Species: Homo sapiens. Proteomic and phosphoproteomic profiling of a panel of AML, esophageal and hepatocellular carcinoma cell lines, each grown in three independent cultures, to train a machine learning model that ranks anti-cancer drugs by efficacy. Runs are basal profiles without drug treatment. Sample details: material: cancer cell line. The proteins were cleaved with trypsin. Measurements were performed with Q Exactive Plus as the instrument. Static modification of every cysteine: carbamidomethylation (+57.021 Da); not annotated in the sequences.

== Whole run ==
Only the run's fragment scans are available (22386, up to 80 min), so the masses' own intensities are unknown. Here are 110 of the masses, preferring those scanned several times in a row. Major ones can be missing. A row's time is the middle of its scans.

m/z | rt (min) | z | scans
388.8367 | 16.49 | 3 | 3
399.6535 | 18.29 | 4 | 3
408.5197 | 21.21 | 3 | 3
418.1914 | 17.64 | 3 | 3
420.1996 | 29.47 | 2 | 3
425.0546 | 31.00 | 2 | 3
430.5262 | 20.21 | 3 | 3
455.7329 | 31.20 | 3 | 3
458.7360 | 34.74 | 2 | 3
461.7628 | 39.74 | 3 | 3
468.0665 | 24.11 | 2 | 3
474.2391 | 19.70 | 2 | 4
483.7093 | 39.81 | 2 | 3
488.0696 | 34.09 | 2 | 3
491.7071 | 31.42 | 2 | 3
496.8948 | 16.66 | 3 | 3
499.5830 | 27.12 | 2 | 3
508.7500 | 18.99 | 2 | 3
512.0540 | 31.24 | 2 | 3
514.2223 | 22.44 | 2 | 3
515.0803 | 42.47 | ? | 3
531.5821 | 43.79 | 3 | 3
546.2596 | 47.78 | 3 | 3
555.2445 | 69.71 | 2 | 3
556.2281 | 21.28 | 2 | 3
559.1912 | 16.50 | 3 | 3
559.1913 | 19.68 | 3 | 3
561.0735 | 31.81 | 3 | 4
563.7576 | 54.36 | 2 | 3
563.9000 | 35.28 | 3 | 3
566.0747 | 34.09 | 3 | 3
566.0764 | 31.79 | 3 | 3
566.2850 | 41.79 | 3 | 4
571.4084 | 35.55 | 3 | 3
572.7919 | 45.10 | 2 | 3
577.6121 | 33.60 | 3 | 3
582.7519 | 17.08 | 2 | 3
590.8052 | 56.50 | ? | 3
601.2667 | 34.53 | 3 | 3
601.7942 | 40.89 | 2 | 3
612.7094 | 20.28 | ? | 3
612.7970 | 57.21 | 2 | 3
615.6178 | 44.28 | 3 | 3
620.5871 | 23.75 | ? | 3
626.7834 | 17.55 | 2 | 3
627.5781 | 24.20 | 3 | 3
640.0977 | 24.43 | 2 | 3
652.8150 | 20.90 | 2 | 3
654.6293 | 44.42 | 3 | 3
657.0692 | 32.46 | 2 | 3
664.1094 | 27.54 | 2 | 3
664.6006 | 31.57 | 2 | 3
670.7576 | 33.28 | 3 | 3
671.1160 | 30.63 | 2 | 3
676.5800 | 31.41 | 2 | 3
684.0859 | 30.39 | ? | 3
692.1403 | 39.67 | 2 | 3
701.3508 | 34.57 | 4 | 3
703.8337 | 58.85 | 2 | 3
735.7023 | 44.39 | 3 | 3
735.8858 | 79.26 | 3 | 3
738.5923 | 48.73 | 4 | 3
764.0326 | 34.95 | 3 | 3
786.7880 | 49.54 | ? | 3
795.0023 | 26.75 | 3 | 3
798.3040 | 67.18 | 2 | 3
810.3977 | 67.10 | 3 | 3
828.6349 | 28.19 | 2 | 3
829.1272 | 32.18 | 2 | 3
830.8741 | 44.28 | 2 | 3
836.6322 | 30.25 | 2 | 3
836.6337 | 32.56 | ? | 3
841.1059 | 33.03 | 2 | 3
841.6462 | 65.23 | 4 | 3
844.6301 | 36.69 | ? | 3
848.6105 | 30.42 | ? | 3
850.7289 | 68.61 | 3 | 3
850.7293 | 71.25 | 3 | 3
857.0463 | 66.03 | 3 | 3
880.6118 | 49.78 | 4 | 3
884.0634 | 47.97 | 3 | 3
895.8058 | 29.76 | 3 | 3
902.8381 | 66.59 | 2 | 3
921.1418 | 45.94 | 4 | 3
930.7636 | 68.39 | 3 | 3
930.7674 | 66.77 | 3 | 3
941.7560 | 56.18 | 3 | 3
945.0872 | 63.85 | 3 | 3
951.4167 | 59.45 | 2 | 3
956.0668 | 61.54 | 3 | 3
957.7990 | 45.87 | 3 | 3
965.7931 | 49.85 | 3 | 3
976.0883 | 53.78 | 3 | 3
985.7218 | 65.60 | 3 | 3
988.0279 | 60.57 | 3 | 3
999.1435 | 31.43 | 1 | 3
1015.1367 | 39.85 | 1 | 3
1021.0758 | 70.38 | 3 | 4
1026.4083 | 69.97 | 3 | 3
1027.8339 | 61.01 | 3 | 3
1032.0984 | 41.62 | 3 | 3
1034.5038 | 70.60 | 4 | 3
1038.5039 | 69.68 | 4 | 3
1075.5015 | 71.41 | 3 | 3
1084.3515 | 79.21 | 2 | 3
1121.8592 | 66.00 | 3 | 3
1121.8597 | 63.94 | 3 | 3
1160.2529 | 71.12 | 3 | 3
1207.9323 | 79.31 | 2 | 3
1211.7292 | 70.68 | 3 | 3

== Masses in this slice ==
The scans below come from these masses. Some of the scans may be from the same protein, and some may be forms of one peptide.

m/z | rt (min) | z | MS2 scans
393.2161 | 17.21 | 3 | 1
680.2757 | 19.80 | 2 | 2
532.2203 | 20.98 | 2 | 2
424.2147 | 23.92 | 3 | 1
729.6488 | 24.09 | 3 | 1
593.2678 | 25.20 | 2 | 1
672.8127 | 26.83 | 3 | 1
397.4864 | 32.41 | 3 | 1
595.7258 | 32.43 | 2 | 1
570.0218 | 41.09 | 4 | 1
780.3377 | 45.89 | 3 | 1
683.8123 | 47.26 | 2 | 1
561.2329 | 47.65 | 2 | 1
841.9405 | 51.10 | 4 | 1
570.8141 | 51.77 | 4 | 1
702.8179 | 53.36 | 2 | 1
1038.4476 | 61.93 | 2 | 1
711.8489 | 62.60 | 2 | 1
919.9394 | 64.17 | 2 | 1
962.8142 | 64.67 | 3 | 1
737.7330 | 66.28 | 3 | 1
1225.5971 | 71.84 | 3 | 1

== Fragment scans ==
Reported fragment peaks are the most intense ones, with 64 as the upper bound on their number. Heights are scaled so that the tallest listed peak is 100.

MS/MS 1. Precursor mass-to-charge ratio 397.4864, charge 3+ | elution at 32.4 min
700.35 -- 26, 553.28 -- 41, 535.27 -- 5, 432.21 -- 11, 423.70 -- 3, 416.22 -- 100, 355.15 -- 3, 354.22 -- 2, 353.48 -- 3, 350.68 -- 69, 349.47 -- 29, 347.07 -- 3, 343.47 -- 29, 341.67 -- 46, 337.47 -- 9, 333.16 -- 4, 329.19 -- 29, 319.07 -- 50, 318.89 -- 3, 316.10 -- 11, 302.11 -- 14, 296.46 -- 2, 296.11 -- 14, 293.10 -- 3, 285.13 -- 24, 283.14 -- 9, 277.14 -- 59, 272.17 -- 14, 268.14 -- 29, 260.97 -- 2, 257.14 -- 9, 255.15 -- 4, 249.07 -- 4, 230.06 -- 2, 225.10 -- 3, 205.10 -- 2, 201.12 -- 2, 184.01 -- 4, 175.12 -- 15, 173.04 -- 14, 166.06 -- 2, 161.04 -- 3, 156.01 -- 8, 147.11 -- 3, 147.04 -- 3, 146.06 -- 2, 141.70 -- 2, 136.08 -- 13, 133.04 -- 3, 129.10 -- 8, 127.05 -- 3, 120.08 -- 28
Annotated peaks: 175.12 y1; 272.17 y2; 329.19 y3; 416.22 y4; 553.28 y5; 277.14 y5^2+; 700.35 y6; 350.68 y6^2+; 432.21 y7^2+; 255.15 y2-17; 535.27 y5-18; 268.14 y5-18^2+; 341.67 y6-18^2+; 230.06 b2-98; 225.10 HS internal; 257.14 FH-28 internal; 285.13 FH internal; 120.08 immonium F; 133.04 immonium C(cam); 136.08 immonium Y
Ranking:
#1 S[Phospho]CYFHSGPR 0.99
Protein: 1,4-alpha-glucan-branching enzyme (GBE1, Q04446)

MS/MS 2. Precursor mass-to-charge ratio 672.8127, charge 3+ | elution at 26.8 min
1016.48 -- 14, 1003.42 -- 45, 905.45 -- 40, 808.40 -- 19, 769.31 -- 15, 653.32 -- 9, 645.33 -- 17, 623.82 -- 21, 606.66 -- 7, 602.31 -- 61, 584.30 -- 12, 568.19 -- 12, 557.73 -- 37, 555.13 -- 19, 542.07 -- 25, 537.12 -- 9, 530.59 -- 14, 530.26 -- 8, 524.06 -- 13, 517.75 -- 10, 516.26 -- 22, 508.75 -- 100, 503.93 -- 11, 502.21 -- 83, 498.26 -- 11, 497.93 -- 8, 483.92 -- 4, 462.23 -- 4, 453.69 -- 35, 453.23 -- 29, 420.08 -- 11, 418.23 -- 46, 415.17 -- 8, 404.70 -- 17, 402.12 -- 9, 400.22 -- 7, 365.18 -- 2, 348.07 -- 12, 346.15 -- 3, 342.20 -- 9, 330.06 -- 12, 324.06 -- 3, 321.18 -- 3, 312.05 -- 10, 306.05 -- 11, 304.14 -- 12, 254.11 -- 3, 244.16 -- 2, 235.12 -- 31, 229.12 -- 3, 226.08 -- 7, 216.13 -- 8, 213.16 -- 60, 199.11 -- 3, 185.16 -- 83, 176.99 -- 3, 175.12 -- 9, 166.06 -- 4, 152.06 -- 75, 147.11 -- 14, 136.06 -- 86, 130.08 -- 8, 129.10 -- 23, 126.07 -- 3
Annotated peaks: no assignments
Ranking: no reliable match

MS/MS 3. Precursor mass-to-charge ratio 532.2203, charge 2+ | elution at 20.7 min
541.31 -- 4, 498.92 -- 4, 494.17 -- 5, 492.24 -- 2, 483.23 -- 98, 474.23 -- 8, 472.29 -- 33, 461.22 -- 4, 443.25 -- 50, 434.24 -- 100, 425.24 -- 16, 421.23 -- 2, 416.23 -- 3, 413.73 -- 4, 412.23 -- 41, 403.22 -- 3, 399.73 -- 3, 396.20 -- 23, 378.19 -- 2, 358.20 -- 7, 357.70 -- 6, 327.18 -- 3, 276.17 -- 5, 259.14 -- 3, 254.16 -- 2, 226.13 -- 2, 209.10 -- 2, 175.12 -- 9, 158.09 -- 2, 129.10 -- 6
Annotated peaks: 175.12 y1; 276.17 y2; 472.29 y4; 158.09 y1-17; 259.14 y2-17; 358.20 y3-17; 541.31 y5-98; 399.73 y7-98^2+; 226.13 b2-98; 327.18 b3-98; 494.17 b4-98; 483.23 parent-98^2+
Ranking:
#1 S[Phospho]RTS[Phospho]PVTR 0.95
Protein: Serine/arginine repetitive matrix protein 2 (SRRM2, Q9UQ35)

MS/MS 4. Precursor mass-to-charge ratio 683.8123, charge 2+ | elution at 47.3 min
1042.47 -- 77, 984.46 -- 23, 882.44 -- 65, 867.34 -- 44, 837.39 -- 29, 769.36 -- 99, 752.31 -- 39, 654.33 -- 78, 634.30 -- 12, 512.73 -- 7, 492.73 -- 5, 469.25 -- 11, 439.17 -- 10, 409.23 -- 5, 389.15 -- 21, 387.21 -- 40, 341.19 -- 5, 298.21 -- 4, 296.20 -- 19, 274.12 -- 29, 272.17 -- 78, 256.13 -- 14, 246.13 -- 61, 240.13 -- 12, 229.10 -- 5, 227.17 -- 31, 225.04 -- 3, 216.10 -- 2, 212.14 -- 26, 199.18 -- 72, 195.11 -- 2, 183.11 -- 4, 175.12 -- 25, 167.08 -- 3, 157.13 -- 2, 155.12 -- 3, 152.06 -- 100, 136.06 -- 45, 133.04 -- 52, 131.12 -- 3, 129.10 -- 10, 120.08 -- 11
Annotated peaks: 175.12 y1; 272.17 y2; 439.17 y3; 752.31 y6; 867.34 y7; 227.17 b2; 387.21 b3; 341.19 y3-98; 469.25 y4-98; 769.36 y7-98; 882.44 y8-98; 1042.47 y9-98; 654.33 b6-18; 199.18 a2; 246.13 LC-28 internal; 274.12 LC internal; 389.15 CLD internal; 133.04 immonium C(cam)
Ranking:
#1 LLCLDGQQS[Phospho]PR 0.99
Protein: Nuclear RNA export factor 3 (NXF3, Q9H4D5)

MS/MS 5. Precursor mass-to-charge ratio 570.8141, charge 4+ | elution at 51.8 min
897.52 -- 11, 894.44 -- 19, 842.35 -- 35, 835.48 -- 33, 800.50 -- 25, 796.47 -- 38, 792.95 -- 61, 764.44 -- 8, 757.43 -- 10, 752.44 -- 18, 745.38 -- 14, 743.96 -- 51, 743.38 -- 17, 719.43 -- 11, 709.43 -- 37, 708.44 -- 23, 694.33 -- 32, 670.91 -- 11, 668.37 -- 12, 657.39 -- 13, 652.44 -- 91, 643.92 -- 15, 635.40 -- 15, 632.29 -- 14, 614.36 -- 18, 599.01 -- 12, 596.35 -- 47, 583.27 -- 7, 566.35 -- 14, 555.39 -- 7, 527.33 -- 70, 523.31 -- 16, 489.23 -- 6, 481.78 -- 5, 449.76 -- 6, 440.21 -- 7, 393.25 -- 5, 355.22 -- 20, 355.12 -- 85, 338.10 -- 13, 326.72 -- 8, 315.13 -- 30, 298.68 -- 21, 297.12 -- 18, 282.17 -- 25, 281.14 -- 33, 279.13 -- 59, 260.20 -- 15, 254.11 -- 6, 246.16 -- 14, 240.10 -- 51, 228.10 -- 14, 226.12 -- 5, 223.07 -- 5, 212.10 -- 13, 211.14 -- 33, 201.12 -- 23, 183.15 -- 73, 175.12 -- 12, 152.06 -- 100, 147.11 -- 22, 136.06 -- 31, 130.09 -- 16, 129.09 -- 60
Annotated peaks: 147.11 y1; 260.20 y2; 555.39 y5; 652.44 y6; 326.72 y6^2+; 657.39 y11^2+; 757.43 y13^2+; 792.95 y14^2+; 599.01 y16^3+; 583.27 b5; 130.09 y1-17; 643.92 y12-98^2+; 708.44 y13-98^2+; 743.96 y14-98^2+; 800.50 y15-98^2+; 240.10 b2-18; 355.12 b3-18; 393.25 PPVV internal
Ranking:
#1 EQDLPLAEAVRPKT[Phospho]PPVVIK 0.99
Protein: Synapse-associated protein 1 (SYAP1, Q96A49)

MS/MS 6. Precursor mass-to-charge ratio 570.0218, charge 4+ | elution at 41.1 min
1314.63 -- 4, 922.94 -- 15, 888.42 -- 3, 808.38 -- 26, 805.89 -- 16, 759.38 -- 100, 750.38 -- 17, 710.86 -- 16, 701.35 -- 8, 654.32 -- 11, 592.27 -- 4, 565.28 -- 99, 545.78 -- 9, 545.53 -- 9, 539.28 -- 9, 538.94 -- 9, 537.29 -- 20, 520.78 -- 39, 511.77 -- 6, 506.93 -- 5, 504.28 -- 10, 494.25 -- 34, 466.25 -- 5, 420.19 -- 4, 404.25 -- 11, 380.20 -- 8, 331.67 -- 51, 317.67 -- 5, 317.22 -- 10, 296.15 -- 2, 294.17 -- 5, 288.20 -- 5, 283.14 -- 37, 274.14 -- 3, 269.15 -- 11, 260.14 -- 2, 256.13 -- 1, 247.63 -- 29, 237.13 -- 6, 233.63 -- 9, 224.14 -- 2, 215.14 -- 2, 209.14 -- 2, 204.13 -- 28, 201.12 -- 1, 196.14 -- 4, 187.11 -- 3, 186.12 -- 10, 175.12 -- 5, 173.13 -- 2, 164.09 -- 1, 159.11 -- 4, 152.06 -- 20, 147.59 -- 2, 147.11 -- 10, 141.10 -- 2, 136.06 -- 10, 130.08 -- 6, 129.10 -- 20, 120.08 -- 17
Annotated peaks: 147.11 y1; 204.13 y2; 317.22 y3; 159.11 y3^2+; 404.25 y4; 294.17 b2; 147.59 b2^2+; 494.25 b4; 247.63 b4^2+; 565.28 b5; 283.14 b5^2+; 331.67 b6^2+; 759.38 b7; 380.20 b7^2+; 701.35 b12^2+; 129.10 y1-18; 130.08 y1-17; 186.12 y2-18; 187.11 y2-17; 710.86 y13-98^2+; 274.14 b5-18^2+; 888.42 b16-98^2+; 466.25 a4; 537.29 a5; 545.53 parent-98^4+; 173.13 SL-28 internal; 201.12 SL internal; 120.08 immonium F; 545.78 parent-98^4+ M+1
Ranking:
#1 HRAEAPPLEREDS[Phospho]GTFSLGK 0.55
#2 HRAEAPPLEREDSGT[Phospho]FSLGK 0.40
Protein: Interferon-inducible double-stranded RNA-dependent protein kinase activator A (PRKRA, O75569)

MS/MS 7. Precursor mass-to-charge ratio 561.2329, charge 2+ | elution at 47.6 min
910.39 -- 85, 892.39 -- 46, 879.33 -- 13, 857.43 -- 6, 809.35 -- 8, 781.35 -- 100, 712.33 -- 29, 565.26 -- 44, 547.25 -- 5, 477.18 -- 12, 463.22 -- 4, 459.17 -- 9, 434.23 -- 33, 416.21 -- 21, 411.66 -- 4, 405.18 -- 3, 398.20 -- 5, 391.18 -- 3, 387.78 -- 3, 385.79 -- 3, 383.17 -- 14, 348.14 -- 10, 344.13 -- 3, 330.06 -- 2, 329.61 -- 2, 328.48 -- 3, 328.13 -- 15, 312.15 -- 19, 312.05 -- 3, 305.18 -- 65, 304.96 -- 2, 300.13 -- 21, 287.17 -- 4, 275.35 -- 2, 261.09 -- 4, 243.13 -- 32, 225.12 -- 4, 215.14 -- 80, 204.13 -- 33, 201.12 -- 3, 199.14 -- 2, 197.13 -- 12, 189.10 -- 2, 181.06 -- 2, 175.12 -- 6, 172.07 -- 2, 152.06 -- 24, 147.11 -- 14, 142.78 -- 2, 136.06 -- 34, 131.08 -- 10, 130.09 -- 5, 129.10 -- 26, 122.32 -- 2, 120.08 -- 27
Annotated peaks: 147.11 y1; 204.13 y2; 305.18 y3; 434.23 y4; 565.26 y5; 712.33 y6; 879.33 y7; 243.13 b2; 129.10 y1-18; 130.09 y1-17; 287.17 y3-18; 416.21 y4-18; 547.25 y5-18; 781.35 y7-98; 391.18 y7-98^2+; 910.39 y8-98; 225.12 b2-18; 312.15 b3-98; 215.14 a2; 261.09 ME internal; 120.08 immonium F
Ranking:
#1 LES[Phospho]FMETGK 0.99
Protein: Interferon-inducible double-stranded RNA-dependent protein kinase activator A (PRKRA, O75569)

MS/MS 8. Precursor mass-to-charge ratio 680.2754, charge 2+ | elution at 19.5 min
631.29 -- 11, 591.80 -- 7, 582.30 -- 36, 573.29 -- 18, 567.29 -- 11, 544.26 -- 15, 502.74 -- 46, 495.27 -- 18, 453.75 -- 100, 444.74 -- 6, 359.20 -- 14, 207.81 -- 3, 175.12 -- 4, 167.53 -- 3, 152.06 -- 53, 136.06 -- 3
Annotated peaks: 175.12 y1; 359.20 y3; 502.74 y8^2+; 453.75 y8-98^2+; 544.26 y9-98^2+; 631.29 parent-98^2+
Ranking:
#1 SST[Phospho]PPRQS[Phospho]PSR 0.85
#2 other 0.15
Protein: Serine/arginine repetitive matrix protein 2 (SRRM2, Q9UQ35)

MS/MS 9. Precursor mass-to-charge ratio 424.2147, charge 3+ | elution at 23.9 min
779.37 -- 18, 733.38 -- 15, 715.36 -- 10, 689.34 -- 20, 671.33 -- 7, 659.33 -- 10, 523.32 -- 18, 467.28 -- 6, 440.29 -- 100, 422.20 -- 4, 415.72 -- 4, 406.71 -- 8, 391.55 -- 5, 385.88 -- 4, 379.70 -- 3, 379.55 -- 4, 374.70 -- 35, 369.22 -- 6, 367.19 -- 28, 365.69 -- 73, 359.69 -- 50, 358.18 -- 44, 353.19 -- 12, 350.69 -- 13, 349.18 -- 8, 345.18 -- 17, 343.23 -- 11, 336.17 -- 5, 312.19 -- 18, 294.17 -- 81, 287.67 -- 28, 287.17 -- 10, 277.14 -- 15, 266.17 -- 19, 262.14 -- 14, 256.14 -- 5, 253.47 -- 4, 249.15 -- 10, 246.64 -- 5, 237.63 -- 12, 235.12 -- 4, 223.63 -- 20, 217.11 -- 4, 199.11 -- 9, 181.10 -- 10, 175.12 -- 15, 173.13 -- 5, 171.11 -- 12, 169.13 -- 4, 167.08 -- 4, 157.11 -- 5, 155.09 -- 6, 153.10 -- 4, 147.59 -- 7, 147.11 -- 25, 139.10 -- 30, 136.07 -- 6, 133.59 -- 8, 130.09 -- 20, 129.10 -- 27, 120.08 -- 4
Annotated peaks: 147.11 y1; 343.23 y3; 440.29 y4; 779.37 y7; 294.17 b2; 147.59 b2^2+; 246.64 b4^2+; 129.10 y1-18; 130.09 y1-17; 523.32 y5-98; 277.14 b2-17; 237.63 b4-18^2+; 733.38 b7-98; 367.19 b7-98^2+; 415.72 b8-98^2+; 266.17 a2; 391.55 parent-98^3+
Ranking:
#1 RHPTGTT[Phospho]PPVK 0.85
#2 RHPTGT[Phospho]TPPVK 0.10
Protein: Paired amphipathic helix protein Sin3a (SIN3A, Q96ST3)

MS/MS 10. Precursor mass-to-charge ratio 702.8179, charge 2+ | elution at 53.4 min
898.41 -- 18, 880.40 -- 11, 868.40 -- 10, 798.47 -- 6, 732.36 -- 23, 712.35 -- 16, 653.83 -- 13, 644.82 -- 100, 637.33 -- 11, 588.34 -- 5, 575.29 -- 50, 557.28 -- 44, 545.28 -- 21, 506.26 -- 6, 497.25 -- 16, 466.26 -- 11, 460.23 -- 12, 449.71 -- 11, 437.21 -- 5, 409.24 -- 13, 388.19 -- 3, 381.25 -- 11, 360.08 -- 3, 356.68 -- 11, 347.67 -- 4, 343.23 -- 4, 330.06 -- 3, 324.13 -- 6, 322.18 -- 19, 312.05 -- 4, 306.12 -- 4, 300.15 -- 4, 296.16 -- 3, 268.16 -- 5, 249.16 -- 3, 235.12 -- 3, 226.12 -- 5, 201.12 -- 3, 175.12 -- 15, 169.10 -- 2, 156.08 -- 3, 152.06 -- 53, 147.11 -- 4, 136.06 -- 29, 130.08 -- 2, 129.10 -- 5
Annotated peaks: 175.12 y1; 322.18 y2; 296.16 b3; 409.24 b4; 466.26 b5; 732.36 b7; 575.29 y5-98; 712.35 y6-98; 356.68 y6-98^2+; 898.41 y8-98; 449.71 y8-98^2+; 506.26 y9-98^2+; 268.16 a3; 381.25 a4; 653.83 parent-98^2+; 300.15 LGE internal; 306.12 GEH-18 internal; 324.13 GEH internal; 437.21 LGEH internal
Ranking:
#1 [Gln->pyro-Glu]-QAILGEHPS[Phospho]SFR 0.50
#2 [Gln->pyro-Glu]-QAILGEHPSS[Phospho]FR 0.45
Protein: Heterogeneous nuclear ribonucleoprotein L-like (HNRNPLL, Q8WVV9)

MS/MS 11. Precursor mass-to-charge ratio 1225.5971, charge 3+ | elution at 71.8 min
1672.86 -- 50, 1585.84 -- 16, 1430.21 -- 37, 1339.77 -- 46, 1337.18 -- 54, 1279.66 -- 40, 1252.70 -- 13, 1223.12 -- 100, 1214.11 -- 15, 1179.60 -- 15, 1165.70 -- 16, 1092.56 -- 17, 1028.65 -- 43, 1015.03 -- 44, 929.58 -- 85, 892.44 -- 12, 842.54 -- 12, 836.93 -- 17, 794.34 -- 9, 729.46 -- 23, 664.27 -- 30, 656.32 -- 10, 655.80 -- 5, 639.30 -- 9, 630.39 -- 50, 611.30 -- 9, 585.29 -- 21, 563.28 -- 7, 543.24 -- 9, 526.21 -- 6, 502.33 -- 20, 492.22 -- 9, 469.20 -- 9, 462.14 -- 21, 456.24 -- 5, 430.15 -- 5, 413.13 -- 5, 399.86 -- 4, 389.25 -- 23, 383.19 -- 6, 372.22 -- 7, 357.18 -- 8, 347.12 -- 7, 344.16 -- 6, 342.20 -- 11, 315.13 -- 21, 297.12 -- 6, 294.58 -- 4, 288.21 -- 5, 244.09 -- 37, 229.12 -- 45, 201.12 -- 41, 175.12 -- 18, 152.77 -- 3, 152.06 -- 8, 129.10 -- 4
Annotated peaks: 175.12 y1; 288.21 y2; 389.25 y3; 502.33 y4; 630.39 y5; 729.46 y6; 842.54 y7; 929.58 y8; 1028.65 y9; 1165.70 y10; 1339.77 y12; 1585.84 y14; 1672.86 y15; 836.93 y15^2+; 1092.56 y20^2+; 1179.60 y22^2+; 1223.12 y23^2+; 1279.66 y24^2+; 1337.18 y25^2+; 1430.21 y26^2+; 229.12 b2; 342.20 b3; 456.24 b4; 585.29 b5; 656.32 b6; 372.22 y3-17; 892.44 y16-17^2+; 1214.11 y23-18^2+; 639.30 b6-17; 201.12 a2; 244.09 NE internal; 297.12 NEA-18 internal; 315.13 NEA internal; 347.12 CW internal; 357.18 INE internal; 462.14 CWD internal
Ranking:
#1 DLINEACWDISSSGVNLQSMDSSHVSLVQLTLR 0.99
Protein: Proliferating cell nuclear antigen (PCNA, P12004)

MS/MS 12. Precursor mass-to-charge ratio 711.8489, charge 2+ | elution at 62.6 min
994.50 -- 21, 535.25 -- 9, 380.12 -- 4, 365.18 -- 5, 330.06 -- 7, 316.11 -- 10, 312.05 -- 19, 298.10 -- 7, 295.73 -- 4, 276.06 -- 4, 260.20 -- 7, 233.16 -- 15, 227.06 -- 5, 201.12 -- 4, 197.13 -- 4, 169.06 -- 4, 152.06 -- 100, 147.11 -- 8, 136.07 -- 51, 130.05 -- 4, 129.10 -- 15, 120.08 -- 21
Annotated peaks: 147.11 y1; 260.20 y2; 535.25 y4; 994.50 y8; 316.11 b3; 129.10 y1-18; 169.06 b2-18; 298.10 b3-18; 120.08 immonium F
Ranking:
#1 EGEIAQFLCDIK 0.90
Protein: AH receptor-interacting protein (AIP, O00170)

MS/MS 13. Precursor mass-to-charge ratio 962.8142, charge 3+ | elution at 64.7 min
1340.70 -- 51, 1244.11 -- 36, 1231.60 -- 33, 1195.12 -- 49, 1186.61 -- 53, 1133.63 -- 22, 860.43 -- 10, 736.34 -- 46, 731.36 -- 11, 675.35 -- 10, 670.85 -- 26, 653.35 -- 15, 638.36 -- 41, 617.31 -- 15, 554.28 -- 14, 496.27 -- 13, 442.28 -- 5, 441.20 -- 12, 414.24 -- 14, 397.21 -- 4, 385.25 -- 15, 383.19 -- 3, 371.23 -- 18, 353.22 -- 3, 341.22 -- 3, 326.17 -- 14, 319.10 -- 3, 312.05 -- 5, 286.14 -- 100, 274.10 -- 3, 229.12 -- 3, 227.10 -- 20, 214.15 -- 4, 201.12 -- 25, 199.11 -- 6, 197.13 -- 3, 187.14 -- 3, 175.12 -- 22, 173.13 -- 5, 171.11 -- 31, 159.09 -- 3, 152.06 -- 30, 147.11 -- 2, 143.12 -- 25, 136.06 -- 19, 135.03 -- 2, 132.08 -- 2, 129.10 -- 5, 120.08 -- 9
Annotated peaks: 175.12 y1; 675.35 y5; 1340.70 y11; 670.85 y11^2+; 171.11 b2; 286.14 b3; 496.27 b5; 143.12 a2; 326.17 DIP internal; 341.22 VIQ internal; 441.20 PEVD internal; 554.28 PEVDL internal; 653.35 PEVDLV internal
Ranking:
#1 GLDIPEVDLVIQSS[Phospho]PPKDVESYIHR 0.75
#2 GLDIPEVDLVIQS[Phospho]SPPKDVESYIHR 0.15
Protein: Nucleolar RNA helicase 2 (DDX21, Q9NR30)

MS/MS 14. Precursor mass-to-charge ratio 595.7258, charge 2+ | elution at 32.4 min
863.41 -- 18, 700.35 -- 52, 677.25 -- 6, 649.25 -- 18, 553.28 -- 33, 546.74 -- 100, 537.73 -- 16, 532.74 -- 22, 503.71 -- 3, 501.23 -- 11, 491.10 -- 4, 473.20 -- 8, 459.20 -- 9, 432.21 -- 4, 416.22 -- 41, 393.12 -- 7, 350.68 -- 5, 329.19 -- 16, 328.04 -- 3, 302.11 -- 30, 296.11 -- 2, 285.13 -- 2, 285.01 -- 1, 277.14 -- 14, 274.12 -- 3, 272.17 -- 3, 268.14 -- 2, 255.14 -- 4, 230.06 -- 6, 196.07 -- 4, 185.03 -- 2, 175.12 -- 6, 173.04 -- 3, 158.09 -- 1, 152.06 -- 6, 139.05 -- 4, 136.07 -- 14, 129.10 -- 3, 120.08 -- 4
Same neutral mass as scan 1, in a different charge state and at about the same time. The peaks in common include scan 1's y2, y3, y4, y5, y5^2+, y6, y6^2+ and y7^2+.
Annotated peaks: 175.12 y1; 272.17 y2; 329.19 y3; 416.22 y4; 553.28 y5; 277.14 y5^2+; 700.35 y6; 350.68 y6^2+; 863.41 y7; 432.21 y7^2+; 328.04 b2; 491.10 b3; 158.09 y1-17; 255.14 y2-17; 268.14 y5-18^2+; 503.71 y8-17^2+; 230.06 b2-98; 393.12 b3-98; 677.25 b5-98; 546.74 parent-98^2+; 285.13 FH internal; 120.08 immonium F
Ranking:
#1 S[Phospho]CYFHSGPR 0.99
Protein: 1,4-alpha-glucan-branching enzyme (GBE1, Q04446)

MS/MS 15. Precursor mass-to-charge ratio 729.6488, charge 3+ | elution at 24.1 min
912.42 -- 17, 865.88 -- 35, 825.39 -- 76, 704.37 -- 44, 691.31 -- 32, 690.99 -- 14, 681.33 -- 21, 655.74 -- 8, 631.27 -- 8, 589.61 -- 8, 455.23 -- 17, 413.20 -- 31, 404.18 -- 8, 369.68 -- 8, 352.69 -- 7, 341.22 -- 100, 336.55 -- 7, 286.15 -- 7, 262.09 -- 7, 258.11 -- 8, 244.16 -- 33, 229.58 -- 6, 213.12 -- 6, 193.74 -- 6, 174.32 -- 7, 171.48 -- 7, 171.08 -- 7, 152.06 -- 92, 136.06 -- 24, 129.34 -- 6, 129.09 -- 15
Annotated peaks: 244.16 y2; 341.22 y3; 704.37 y6; 352.69 y6^2+; 455.23 b5; 681.33 b7; 369.68 b8^2+; 825.39 b9; 413.20 b9^2+; 912.42 b10; 404.18 b9-18^2+
Ranking:
#1 GRGPSPEGSSSTESS[Phospho]PEHPPK 0.65
#2 GRGPSPEGSSSTES[Phospho]SPEHPPK 0.10
#3 GRGPSPEGSSS[Phospho]TESSPEHPPK 0.05
#4 GRGPSPEGSSST[Phospho]ESSPEHPPK 0.05
#5 other 0.15
Protein: Serine/arginine repetitive matrix protein 2 (SRRM2, Q9UQ35)

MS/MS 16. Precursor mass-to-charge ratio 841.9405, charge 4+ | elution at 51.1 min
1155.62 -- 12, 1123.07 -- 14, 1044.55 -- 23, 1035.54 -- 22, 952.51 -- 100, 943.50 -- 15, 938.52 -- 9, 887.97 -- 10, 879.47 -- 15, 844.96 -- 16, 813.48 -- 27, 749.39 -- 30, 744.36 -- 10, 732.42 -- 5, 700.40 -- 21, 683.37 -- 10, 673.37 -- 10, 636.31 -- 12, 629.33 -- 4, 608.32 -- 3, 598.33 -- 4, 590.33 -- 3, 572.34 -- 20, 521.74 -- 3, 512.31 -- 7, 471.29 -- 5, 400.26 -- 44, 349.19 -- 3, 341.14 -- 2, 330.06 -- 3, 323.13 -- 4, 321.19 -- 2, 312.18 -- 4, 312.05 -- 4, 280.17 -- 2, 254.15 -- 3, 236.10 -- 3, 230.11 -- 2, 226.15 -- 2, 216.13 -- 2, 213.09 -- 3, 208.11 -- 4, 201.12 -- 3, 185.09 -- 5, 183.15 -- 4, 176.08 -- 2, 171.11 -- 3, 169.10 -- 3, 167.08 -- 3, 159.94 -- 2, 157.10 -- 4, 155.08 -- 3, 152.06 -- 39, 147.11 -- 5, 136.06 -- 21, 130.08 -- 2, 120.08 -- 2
Annotated peaks: 147.11 y1; 400.26 y4; 471.29 y5; 572.34 y6; 700.40 y7; 813.48 y8; 512.31 y10^2+; 171.11 b2; 636.31 b7; 749.39 b8; 844.96 b16^2+; 952.51 b18^2+; 1044.55 b20^2+; 130.08 y1-17; 683.37 y7-17; 879.47 b17-18^2+; 943.50 b18-18^2+; 1035.54 b20-18^2+; 608.32 a7; 155.08 PG internal; 157.10 GV internal; 167.08 PS-18 internal; 169.10 AP internal; 185.09 PS internal; 230.11 QT internal; 254.15 PGV internal
Ranking:
#1 LGGEAAHLPHLRPLPESQPSSS[Phospho]PLLQTAPGVK 0.70
#2 LGGEAAHLPHLRPLPESQPSS[Phospho]SPLLQTAPGVK 0.15
#3 other 0.15
Protein: Nuclear receptor corepressor 2 (NCOR2, Q9Y618)

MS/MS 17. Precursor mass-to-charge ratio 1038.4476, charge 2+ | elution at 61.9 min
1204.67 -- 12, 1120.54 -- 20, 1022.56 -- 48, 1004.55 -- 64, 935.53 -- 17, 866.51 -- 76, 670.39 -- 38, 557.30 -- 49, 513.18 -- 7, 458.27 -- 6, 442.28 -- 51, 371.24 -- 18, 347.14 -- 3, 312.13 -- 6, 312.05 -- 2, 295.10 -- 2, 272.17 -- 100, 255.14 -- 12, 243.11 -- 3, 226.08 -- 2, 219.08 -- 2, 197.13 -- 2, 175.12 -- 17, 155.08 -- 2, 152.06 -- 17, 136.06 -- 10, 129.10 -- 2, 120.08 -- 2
Annotated peaks: 175.12 y1; 272.17 y2; 371.24 y3; 442.28 y4; 557.30 y5; 670.39 y6; 866.51 y8; 1120.54 y10; 347.14 b4; 255.14 y2-17; 935.53 y9-98; 1022.56 y10-98; 197.13 PV internal; 219.08 MS internal; 243.11 NQ internal
Ranking:
#1 AGMSS[Phospho]NQSISS[Phospho]PVLDAVPR 0.70
#2 AGMSSNQS[Phospho]ISS[Phospho]PVLDAVPR 0.25
#3 AGMS[Phospho]SNQSISS[Phospho]PVLDAVPR 0.05
Protein: Serine/arginine repetitive matrix protein 2 (SRRM2, Q9UQ35)

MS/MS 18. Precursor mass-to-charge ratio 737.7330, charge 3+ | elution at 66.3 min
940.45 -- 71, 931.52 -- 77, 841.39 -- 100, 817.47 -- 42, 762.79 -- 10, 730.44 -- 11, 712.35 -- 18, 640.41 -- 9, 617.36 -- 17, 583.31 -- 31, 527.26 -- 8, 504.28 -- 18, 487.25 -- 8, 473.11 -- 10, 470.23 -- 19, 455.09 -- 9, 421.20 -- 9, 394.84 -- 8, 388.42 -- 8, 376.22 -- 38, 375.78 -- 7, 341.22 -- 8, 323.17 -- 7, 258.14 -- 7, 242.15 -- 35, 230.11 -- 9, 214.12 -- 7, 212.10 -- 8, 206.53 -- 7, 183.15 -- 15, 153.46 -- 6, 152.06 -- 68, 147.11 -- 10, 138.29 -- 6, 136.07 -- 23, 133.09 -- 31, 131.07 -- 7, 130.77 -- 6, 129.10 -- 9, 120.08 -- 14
Annotated peaks: no assignments
Ranking: none found

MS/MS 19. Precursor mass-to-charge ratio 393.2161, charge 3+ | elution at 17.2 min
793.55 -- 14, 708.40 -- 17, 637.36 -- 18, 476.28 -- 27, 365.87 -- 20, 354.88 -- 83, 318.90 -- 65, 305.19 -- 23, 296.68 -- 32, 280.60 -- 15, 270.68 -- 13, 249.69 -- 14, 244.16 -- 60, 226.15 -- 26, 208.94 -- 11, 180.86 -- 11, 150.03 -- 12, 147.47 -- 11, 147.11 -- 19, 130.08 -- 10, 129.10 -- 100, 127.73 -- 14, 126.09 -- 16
Annotated peaks: no assignments
Ranking: no reliable match

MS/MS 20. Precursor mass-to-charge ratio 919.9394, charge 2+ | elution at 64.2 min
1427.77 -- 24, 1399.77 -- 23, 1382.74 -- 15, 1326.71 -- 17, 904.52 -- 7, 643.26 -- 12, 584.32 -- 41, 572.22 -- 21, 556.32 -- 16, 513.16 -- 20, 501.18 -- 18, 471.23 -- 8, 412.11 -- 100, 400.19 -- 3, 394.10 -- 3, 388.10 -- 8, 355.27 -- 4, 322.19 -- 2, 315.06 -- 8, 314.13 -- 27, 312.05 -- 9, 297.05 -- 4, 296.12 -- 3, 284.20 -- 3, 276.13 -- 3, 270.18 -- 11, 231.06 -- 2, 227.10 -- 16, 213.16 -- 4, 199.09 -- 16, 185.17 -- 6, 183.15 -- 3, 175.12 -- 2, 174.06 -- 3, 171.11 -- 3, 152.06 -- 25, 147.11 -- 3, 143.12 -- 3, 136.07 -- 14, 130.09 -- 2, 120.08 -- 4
Annotated peaks: 315.06 y2; 412.11 y3; 513.16 y4; 400.19 b3; 471.23 b4; 584.32 b5; 1326.71 b12; 1427.77 b13; 297.05 y2-18; 314.13 y3-98; 394.10 y3-18; 1399.77 a13; 143.12 LG-28 internal; 171.11 LG internal; 227.10 PE internal; 276.13 FQ internal; 120.08 immonium F
Ranking:
#1 RNEALPVTLGFQTPES[Phospho] 0.90
Protein: Cytoskeleton-associated protein 2-like (CKAP2L, Q8IYA6)

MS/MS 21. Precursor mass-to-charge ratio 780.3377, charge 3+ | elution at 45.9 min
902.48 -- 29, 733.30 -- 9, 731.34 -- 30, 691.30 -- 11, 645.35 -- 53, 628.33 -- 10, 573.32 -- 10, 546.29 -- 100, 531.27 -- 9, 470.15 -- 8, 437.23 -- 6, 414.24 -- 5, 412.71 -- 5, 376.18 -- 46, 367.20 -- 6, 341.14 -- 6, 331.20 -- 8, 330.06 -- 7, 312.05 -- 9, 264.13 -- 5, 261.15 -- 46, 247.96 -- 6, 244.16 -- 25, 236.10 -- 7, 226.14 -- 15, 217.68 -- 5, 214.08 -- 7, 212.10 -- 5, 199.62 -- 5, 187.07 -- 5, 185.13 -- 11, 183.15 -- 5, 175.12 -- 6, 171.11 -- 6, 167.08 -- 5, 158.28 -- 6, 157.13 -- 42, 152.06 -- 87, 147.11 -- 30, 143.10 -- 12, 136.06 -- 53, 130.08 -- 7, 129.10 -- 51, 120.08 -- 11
Annotated peaks: 147.11 y1; 261.15 y2; 376.18 y3; 546.29 y5; 645.35 y6; 902.48 y9; 185.13 b2; 129.10 y1-18; 130.08 y1-17; 628.33 y6-17; 414.24 y8-18^2+; 157.13 a2; 171.11 GI internal
Ranking:
#1 AIS[Phospho]GHLDSDDDSGSGSLVGIDNK 0.30
#2 AISGHLDS[Phospho]DDDSGSGSLVGIDNK 0.20
#3 AISGHLDSDDDS[Phospho]GSGSLVGIDNK 0.20
#4 AISGHLDSDDDSGS[Phospho]GSLVGIDNK 0.15
Protein: TSC22 domain family protein 4 (TSC22D4, Q9Y3Q8)

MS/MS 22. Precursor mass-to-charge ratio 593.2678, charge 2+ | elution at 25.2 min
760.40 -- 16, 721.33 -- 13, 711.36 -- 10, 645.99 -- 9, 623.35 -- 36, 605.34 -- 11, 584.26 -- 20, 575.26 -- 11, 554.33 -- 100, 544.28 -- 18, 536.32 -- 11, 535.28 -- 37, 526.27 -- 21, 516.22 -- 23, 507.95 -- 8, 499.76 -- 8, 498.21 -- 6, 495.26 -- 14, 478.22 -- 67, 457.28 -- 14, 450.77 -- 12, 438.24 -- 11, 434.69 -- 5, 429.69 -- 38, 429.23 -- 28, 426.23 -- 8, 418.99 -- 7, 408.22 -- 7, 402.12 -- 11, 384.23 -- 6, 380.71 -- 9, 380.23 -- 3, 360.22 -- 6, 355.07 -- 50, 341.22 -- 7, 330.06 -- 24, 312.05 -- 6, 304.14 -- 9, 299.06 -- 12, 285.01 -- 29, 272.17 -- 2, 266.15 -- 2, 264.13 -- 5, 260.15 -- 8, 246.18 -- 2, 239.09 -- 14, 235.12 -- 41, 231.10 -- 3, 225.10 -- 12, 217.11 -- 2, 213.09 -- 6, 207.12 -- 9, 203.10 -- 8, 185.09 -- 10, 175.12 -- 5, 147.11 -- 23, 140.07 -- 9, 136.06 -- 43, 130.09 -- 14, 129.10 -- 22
Annotated peaks: 147.11 y1; 246.18 y2; 360.22 y4; 457.28 y5; 554.33 y6; 721.33 y7; 429.69 y8^2+; 478.22 y9^2+; 231.10 b2; 129.10 y1-18; 130.09 y1-17; 623.35 y7-98; 760.40 y8-98; 380.71 y8-98^2+; 429.23 y9-98^2+; 213.09 b2-18; 203.10 a2; 544.28 parent-98^2+; 584.26 parent-18^2+; 207.12 PH-28 internal; 235.12 PH internal; 402.12 PHS[Phospho] internal; 408.22 PPGGV internal
Ranking:
#1 ETPHS[Phospho]PPGGVK 0.99
Protein: CapZ-interacting protein (RCSD1, Q6JBY9)

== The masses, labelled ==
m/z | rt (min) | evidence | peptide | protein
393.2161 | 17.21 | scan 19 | no label | -
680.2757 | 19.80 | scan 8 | SST[Phospho]PPRQS[Phospho]PSR | SRRM2
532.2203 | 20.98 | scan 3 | S[Phospho]RTS[Phospho]PVTR | SRRM2
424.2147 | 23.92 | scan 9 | RHPTGTT[Phospho]PPVK (site uncertain) | SIN3A
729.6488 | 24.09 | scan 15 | GRGPSPEGSSSTESS[Phospho]PEHPPK (site uncertain) | SRRM2
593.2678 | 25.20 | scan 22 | ETPHS[Phospho]PPGGVK | RCSD1
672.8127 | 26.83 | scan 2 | no label | -
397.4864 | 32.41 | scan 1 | S[Phospho]CYFHSGPR | GBE1
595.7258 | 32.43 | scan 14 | S[Phospho]CYFHSGPR | GBE1
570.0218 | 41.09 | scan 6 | HRAEAPPLEREDS[Phospho]GTFSLGK (site uncertain) | PRKRA
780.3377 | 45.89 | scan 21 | AIS[Phospho]GHLDSDDDSGSGSLVGIDNK (site uncertain) | TSC22D4
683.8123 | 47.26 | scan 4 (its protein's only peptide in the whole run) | LLCLDGQQS[Phospho]PR | NXF3 (rests on one peptide)
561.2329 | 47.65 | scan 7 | LES[Phospho]FMETGK | PRKRA
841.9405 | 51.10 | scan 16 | LGGEAAHLPHLRPLPESQPSSS[Phospho]PLLQTAPGVK (site uncertain) | NCOR2
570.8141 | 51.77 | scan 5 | EQDLPLAEAVRPKT[Phospho]PPVVIK | SYAP1
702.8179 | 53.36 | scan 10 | [Gln->pyro-Glu]-QAILGEHPS[Phospho]SFR (site uncertain) | HNRNPLL
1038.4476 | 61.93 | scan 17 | AGMSS[Phospho]NQSISS[Phospho]PVLDAVPR (site uncertain) | SRRM2
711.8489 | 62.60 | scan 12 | EGEIAQFLCDIK | AIP
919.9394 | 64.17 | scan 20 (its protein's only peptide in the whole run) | RNEALPVTLGFQTPES[Phospho] | CKAP2L (rests on one peptide)
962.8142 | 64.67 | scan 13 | GLDIPEVDLVIQSS[Phospho]PPKDVESYIHR (site uncertain) | DDX21
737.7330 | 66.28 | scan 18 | no label | -
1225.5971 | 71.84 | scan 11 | DLINEACWDISSSGVNLQSMDSSHVSLVQLTLR | PCNA

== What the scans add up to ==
- Scans 3, 8, 15 and 17: 4 peptides of Serine/arginine repetitive matrix protein 2 (SRRM2, Q9UQ35). These scans cover residues 901-911, 1394-1412, 1644-1664 and 1984-1991 of its 2752 residues.
- Scans 6 and 7: 2 peptides of Interferon-inducible double-stranded RNA-dependent protein kinase activator A (PRKRA, O75569). These scans cover residues 6-25 and 165-173 of its 313 residues.